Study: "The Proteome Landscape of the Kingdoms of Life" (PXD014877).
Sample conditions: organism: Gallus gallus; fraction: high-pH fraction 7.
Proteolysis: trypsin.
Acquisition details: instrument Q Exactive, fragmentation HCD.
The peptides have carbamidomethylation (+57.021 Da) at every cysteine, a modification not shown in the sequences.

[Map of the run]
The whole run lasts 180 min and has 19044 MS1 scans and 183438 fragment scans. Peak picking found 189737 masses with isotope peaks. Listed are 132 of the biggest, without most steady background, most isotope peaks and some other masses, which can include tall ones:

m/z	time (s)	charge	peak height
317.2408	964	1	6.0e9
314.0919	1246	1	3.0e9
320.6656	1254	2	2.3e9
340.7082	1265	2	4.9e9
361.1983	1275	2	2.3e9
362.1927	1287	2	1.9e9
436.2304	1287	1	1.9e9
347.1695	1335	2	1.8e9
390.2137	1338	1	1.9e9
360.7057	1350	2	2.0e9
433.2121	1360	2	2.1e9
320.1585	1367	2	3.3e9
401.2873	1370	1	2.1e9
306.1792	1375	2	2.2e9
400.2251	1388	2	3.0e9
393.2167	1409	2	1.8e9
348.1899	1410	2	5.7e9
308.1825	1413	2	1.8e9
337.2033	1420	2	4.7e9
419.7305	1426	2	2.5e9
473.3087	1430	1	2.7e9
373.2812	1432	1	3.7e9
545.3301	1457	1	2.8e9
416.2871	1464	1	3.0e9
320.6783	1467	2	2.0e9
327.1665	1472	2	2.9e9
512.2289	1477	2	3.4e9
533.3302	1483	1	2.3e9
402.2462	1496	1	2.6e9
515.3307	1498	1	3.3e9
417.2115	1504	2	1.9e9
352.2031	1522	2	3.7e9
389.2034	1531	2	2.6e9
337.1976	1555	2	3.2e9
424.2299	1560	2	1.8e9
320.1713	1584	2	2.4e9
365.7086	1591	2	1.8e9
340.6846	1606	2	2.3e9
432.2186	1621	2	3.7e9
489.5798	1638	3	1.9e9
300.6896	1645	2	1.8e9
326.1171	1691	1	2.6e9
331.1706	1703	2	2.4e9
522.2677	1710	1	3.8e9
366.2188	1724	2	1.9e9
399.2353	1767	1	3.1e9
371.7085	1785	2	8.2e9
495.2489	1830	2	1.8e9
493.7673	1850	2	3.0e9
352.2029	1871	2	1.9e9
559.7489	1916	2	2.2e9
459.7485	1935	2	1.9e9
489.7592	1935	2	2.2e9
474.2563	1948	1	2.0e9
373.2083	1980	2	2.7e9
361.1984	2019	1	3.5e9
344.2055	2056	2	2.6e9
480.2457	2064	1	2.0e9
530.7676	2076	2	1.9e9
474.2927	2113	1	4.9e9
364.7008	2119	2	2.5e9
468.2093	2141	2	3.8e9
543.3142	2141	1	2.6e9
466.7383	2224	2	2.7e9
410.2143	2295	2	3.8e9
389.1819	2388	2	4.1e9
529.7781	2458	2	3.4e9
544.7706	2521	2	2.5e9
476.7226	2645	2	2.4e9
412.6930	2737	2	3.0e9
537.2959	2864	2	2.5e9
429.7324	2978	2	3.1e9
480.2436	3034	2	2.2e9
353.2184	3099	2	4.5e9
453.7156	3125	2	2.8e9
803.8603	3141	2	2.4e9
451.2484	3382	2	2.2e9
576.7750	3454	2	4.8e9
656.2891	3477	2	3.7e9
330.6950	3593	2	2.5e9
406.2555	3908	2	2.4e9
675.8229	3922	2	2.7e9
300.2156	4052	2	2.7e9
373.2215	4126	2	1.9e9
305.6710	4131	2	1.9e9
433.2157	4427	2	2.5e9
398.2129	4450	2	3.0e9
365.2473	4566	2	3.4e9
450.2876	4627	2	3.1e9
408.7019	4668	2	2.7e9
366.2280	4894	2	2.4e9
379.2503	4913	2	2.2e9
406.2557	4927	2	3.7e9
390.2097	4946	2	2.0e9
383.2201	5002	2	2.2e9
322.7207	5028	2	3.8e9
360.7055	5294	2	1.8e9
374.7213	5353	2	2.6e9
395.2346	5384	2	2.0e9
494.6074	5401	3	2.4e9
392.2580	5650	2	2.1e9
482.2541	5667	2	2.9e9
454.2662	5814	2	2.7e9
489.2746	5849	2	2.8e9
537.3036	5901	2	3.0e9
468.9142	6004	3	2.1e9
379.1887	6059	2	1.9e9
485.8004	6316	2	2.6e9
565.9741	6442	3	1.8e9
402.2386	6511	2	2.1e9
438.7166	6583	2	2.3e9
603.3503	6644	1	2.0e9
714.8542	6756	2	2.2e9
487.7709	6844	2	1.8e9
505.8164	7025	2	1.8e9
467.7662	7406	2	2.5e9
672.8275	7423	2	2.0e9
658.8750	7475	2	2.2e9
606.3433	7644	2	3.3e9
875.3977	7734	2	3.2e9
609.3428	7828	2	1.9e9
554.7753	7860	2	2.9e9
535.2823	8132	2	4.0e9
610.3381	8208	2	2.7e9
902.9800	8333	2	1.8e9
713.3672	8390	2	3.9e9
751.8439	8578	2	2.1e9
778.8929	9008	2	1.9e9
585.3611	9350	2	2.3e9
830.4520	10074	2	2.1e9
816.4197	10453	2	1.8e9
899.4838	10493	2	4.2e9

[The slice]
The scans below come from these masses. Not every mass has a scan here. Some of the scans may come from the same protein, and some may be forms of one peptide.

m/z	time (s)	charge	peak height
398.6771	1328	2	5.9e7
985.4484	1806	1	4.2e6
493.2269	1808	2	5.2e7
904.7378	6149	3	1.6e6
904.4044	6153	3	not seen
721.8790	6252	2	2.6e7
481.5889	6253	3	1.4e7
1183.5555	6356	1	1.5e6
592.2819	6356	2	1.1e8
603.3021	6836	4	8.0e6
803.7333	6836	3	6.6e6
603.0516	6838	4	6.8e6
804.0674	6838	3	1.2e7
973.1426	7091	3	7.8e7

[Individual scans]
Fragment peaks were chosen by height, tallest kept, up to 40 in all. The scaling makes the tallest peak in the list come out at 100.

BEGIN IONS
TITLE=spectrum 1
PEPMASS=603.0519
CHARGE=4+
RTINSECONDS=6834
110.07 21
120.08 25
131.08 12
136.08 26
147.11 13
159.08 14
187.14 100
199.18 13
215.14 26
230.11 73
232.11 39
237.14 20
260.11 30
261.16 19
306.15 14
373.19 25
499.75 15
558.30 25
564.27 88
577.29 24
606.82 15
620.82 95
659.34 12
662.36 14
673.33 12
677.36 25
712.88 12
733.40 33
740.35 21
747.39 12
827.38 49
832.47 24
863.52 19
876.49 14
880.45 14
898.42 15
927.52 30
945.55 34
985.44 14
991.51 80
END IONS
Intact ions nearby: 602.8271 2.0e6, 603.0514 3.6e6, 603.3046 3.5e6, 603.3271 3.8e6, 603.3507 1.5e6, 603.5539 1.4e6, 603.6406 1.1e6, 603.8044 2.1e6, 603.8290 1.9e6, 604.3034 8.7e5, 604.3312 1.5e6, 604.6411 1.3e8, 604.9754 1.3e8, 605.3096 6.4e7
Possible sequences:
1. HVVWHPNQELLASASYDDTVK	99%
Source protein: Probable cytosolic iron-sulfur protein assembly protein CIAO1 (CIAO1, A0A8V0ZD81)
Ions assigned: y1 147.11, y5 577.29, y6 740.35, y7 827.38, y8 898.42, y9 985.44, b2 237.14, b5 659.34, b8++ 499.75, b9++ 564.27, b10++ 620.82, b11++ 677.36, b12++ 712.88, b13-H2O++ 747.39, internal-ASA 230.11, immonium H 110.07, immonium Y 136.08

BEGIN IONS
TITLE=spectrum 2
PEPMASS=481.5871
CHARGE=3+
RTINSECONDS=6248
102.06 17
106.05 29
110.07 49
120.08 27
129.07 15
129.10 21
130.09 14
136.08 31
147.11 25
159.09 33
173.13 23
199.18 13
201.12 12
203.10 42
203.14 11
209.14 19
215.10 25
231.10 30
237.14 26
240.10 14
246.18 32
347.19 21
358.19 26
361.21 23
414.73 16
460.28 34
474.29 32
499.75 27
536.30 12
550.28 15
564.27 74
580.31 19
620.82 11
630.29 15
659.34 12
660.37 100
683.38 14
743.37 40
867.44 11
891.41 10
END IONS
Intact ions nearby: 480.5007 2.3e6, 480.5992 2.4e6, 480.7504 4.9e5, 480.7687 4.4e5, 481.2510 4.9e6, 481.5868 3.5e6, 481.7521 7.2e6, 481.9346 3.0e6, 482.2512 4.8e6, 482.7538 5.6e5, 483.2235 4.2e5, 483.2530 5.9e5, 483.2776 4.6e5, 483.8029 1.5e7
Relative to scan 1, the neutral mass is about 966.44 Da lighter. Shared peaks include that scan's b2, b5, b8++, b9++ and b10++.
Possible sequences:
1. HVVWHPNQELLA	70%
Source protein: Probable cytosolic iron-sulfur protein assembly protein CIAO1 (CIAO1, A0A8V0ZD81), if the peptide is right
Ions assigned: y2 203.14, b2 237.14, b5 659.34, b8++ 499.75, b9++ 564.27, b10++ 620.82, a2 209.14, immonium E 102.06, immonium H 110.07, immonium W 159.09

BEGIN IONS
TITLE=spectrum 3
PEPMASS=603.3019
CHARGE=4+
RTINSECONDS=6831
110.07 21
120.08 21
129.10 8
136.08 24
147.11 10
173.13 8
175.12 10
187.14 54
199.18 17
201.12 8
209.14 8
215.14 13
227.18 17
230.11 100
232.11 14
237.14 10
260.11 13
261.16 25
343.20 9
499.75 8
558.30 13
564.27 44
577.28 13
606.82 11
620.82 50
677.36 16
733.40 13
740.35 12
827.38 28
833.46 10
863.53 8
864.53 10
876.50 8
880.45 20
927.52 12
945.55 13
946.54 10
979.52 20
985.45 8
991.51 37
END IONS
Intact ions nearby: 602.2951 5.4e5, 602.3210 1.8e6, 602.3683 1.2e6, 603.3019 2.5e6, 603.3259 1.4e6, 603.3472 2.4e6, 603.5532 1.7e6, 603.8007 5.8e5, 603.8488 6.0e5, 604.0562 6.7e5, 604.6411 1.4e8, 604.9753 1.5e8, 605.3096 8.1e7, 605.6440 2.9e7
Possible sequences:
1. HVVWHPNQELLASASYDDTVK at M+1	99%
Source protein: Probable cytosolic iron-sulfur protein assembly protein CIAO1 (CIAO1, A0A8V0ZD81)
Ions assigned: y1 147.11, y5 577.28, y6 740.35, y7 827.38, y9 985.45, b2 237.14, b8++ 499.75, b9++ 564.27, b10++ 620.82, b11++ 677.36, y1-H2O 129.10, a2 209.14, internal-ASA 230.11, internal-LASA 343.20, immonium H 110.07, immonium Y 136.08

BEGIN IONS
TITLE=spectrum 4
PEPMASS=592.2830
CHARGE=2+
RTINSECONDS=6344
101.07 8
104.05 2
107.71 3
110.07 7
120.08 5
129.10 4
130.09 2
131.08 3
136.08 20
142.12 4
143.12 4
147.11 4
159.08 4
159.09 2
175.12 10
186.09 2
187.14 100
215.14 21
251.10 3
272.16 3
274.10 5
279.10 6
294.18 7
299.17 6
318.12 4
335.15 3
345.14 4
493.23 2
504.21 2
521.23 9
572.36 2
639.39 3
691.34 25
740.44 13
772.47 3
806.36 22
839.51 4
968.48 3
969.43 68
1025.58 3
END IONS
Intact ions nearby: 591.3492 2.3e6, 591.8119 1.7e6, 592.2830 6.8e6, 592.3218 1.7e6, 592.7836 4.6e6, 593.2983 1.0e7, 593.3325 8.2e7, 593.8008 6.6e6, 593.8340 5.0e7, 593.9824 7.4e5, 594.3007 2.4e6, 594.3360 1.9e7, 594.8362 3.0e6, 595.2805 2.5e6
Possible sequences:
1. TIYDVAWCR	90%
Source protein: Probable cytosolic iron-sulfur protein assembly protein CIAO1 (CIAO1, A0A8V0ZD81)
Ions assigned: y1 175.12, y2 335.15, y3 521.23, y5 691.34, y6 806.36, y7 969.43, b2 215.14, b4 493.23, y2-NH3 318.12, y3-NH3 504.21, a2 187.14, internal-YD-CO 251.10, internal-YD 279.10, immonium Y 136.08, immonium W 159.09

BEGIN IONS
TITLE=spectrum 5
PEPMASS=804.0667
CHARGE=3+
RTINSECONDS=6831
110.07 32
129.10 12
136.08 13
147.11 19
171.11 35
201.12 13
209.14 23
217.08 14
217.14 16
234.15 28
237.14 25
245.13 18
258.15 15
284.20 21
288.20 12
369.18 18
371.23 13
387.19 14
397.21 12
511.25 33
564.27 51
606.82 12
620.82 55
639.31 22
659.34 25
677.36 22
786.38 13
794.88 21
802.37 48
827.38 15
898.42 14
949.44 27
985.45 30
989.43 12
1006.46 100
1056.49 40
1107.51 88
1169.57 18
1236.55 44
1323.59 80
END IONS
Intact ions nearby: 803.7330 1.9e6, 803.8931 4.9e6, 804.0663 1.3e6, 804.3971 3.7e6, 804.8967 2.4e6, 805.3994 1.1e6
Possible sequences:
1. HVVWHPNQELLASASYDDTVK at M+1	90%
Source protein: Probable cytosolic iron-sulfur protein assembly protein CIAO1 (CIAO1, A0A8V0ZD81)
Ions assigned: y1 147.11, y7 827.38, y8 898.42, y9 985.45, y10 1056.49, y11 1169.57, b2 237.14, b5 659.34, b9++ 564.27, b10++ 620.82, b11++ 677.36, y1-H2O 129.10, a2 209.14, immonium H 110.07, immonium Y 136.08

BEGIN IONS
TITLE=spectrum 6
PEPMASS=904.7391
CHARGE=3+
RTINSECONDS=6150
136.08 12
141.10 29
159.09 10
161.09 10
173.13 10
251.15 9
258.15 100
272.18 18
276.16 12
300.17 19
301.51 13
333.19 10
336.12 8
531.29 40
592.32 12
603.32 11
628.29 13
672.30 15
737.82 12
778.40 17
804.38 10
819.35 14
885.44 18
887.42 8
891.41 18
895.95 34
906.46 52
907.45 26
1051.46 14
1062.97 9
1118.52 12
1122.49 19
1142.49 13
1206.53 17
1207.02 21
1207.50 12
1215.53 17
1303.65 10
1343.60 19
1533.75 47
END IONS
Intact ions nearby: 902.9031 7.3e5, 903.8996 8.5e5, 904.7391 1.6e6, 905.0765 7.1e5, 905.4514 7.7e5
Possible sequences:
1. IWQCYRPGNEEGVACSGTDPTWK at M+1	90%
Source protein: Probable cytosolic iron-sulfur protein assembly protein CIAO1 (CIAO1, A0A8V0ZD81)
Ions assigned: y2 333.19, y4 531.29, y7 804.38, y8 891.41, y9 1051.46, y10 1122.49, y20++ 1142.49, y21++ 1206.53, b2 300.17, a2 272.18, immonium Y 136.08, immonium W 159.09

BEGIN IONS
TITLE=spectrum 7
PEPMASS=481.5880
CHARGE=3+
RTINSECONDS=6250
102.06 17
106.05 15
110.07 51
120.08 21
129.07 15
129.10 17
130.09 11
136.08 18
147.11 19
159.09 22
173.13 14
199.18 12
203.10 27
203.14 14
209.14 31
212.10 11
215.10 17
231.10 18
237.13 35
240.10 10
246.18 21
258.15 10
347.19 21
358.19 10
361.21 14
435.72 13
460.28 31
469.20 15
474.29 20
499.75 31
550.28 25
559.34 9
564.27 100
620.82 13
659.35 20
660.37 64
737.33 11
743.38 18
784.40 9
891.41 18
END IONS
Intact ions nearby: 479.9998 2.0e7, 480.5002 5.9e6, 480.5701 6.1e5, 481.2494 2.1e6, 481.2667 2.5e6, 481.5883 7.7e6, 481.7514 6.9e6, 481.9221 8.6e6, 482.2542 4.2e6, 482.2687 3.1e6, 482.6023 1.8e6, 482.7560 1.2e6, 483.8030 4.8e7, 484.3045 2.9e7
Compared with scan 1, the neutral mass is about 966.44 Da lighter. Shared peaks include that scan's b2, b5, b8++, b9++ and b10++.
Possible sequences:
1. HVVWHPNQELLA	99%
Source protein: Probable cytosolic iron-sulfur protein assembly protein CIAO1 (CIAO1, A0A8V0ZD81)
Ions assigned: y2 203.14, b2 237.13, b5 659.35, b7++ 435.72, b8++ 499.75, b9++ 564.27, b10++ 620.82, a2 209.14, internal-PNQE 469.20, immonium E 102.06, immonium H 110.07, immonium W 159.09

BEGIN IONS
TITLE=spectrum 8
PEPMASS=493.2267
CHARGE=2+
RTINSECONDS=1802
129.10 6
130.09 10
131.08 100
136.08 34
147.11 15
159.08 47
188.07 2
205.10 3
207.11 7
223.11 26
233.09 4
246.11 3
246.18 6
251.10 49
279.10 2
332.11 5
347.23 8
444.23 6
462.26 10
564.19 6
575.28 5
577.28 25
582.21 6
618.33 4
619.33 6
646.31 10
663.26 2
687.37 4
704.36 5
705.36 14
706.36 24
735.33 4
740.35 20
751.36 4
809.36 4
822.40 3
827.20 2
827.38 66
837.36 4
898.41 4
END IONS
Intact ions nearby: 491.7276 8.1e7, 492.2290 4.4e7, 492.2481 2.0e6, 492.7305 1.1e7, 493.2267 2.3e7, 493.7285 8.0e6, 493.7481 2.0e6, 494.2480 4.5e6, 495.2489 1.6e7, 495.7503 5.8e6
Against scan 1, this peptide measures about 1423.74 Da lighter. Recurring here: scan 1's y1, y5, y6, y7 and y8.
Possible sequences:
1. SASYDDTVK	99%
Source protein: Probable cytosolic iron-sulfur protein assembly protein CIAO1 (CIAO1, A0A8V0ZD81)
Ions assigned: y1 147.11, y2 246.18, y3 347.23, y4 462.26, y5 577.28, y6 740.35, y7 827.38, y8 898.41, b2 159.08, b3 246.11, y1-H2O 129.10, y1-NH3 130.09, y7-H2O 809.36, a2 131.08, internal-SY-CO 223.11, internal-SY-H2O 233.09, internal-SY 251.10, internal-YD 279.10, internal-DDT 332.11, immonium Y 136.08

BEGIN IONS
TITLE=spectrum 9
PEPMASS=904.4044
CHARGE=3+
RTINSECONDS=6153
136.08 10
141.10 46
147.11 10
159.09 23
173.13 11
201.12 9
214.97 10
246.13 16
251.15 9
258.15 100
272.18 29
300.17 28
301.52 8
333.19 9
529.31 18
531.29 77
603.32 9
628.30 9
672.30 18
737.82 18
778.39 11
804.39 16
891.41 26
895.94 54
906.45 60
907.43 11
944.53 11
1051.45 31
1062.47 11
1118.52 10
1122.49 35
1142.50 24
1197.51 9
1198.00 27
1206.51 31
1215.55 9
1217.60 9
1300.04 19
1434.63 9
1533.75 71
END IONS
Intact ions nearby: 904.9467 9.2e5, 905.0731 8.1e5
Possible sequences:
1. IWQCYRPGNEEGVACSGTDPTWK	99%
Source protein: Probable cytosolic iron-sulfur protein assembly protein CIAO1 (CIAO1, A0A8V0ZD81)
Ions assigned: y1 147.11, y2 333.19, y4 531.29, y7 804.39, y8 891.41, y9 1051.45, y10 1122.49, y19++ 1062.47, y20++ 1142.50, y21++ 1206.51, b2 300.17, b6 907.43, y21-H2O++ 1197.51, y21-NH3++ 1198.00, a2 272.18, immonium Y 136.08, immonium W 159.09

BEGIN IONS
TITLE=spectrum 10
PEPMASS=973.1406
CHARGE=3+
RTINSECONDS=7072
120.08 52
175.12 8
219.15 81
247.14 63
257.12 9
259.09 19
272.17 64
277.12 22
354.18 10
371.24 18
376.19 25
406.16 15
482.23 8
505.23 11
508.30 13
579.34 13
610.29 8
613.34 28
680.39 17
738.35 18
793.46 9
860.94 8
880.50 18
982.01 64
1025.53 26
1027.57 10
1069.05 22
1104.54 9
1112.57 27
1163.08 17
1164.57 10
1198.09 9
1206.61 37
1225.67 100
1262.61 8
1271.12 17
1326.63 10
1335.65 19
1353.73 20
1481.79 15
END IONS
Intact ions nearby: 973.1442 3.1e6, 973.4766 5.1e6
Possible sequences:
1. VFEESTSSSPQQQQQPTFSLTAHVPR at M+1	99%
Source protein: Probable cytosolic iron-sulfur protein assembly protein CIAO1 (CIAO1, A0A8V0ZD81)
Ions assigned: y1 175.12, y2 272.17, y3 371.24, y4 508.30, y5 579.34, y6 680.39, y7 793.46, y8 880.50, y9 1027.57, y11 1225.67, y11++ 613.34, y12 1353.73, y13 1481.79, y17++ 982.01, y18++ 1025.53, y19++ 1069.05, y20++ 1112.57, y21++ 1163.08, y22++ 1206.61, y23++ 1271.12, y24++ 1335.65, b2 247.14, b3 376.19, b4 505.23, y15-NH3++ 860.94, y22-NH3++ 1198.09, y23-NH3++ 1262.61, y24-H2O++ 1326.63, a2 219.15, internal-QQ 257.12, internal-EE 259.09, internal-FE 277.12, internal-PQQ 354.18, internal-FEE 406.16, internal-PQQQ 482.23, internal-PQQQQ 610.29, internal-PQQQQQ 738.35, immonium F 120.08

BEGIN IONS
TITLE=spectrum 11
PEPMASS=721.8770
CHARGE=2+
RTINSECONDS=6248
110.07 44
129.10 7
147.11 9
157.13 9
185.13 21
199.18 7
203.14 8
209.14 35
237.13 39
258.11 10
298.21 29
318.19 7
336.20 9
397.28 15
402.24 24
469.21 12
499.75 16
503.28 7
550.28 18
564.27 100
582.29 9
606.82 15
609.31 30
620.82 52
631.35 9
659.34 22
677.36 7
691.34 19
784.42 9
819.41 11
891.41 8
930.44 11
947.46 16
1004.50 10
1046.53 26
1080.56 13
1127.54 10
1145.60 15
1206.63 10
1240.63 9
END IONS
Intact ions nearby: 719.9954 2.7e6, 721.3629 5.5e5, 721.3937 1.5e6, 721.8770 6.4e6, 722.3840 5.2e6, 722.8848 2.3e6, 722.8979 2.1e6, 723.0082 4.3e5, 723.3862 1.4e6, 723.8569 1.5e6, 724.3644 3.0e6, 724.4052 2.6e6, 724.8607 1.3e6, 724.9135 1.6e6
Same neutral mass as scan 7, in a different charge state and at about the same time. Shared peaks include that scan's b2, b5, b8++, b9++, b10++ and y2.
Possible sequences:
1. HVVWHPNQELLA	99%
Source protein: Probable cytosolic iron-sulfur protein assembly protein CIAO1 (CIAO1, A0A8V0ZD81)
Ions assigned: y2 203.14, y7 784.42, y10 1206.63, b2 237.13, b3 336.20, b5 659.34, b8++ 499.75, b9 1127.54, b9++ 564.27, b10 1240.63, b10++ 620.82, b11++ 677.36, y2-H2O 185.13, y3-H2O 298.21, b3-H2O 318.19, a2 209.14, a5 631.35, internal-QE 258.11, internal-PNQE 469.21, internal-PNQEL 582.29, immonium H 110.07

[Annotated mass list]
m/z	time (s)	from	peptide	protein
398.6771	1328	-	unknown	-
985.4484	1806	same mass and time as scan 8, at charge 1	SASYDDTVK	CIAO1
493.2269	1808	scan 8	SASYDDTVK	CIAO1
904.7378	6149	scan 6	IWQCYRPGNEEGVACSGTDPTWK at M+1	CIAO1
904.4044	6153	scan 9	IWQCYRPGNEEGVACSGTDPTWK	CIAO1
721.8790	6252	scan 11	HVVWHPNQELLA	CIAO1
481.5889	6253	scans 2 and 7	HVVWHPNQELLA	CIAO1
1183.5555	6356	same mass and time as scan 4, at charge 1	TIYDVAWCR	CIAO1
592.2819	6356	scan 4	TIYDVAWCR	CIAO1
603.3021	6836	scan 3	HVVWHPNQELLASASYDDTVK at M+1	CIAO1
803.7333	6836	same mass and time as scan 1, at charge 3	HVVWHPNQELLASASYDDTVK	CIAO1
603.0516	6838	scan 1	HVVWHPNQELLASASYDDTVK	CIAO1
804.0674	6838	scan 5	HVVWHPNQELLASASYDDTVK at M+1	CIAO1
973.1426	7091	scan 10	VFEESTSSSPQQQQQPTFSLTAHVPR at M+1	CIAO1

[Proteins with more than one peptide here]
- Scans 1, 3, 4, 5, 6, 7, 8, 9, 10 and 11: 6 peptides of Probable cytosolic iron-sulfur protein assembly protein CIAO1 (CIAO1, A0A8V0ZD81). These scans cover residues 155-175, 220-242, 254-262 and 278-303 of its 342 residues. Scan 2 may belong here too.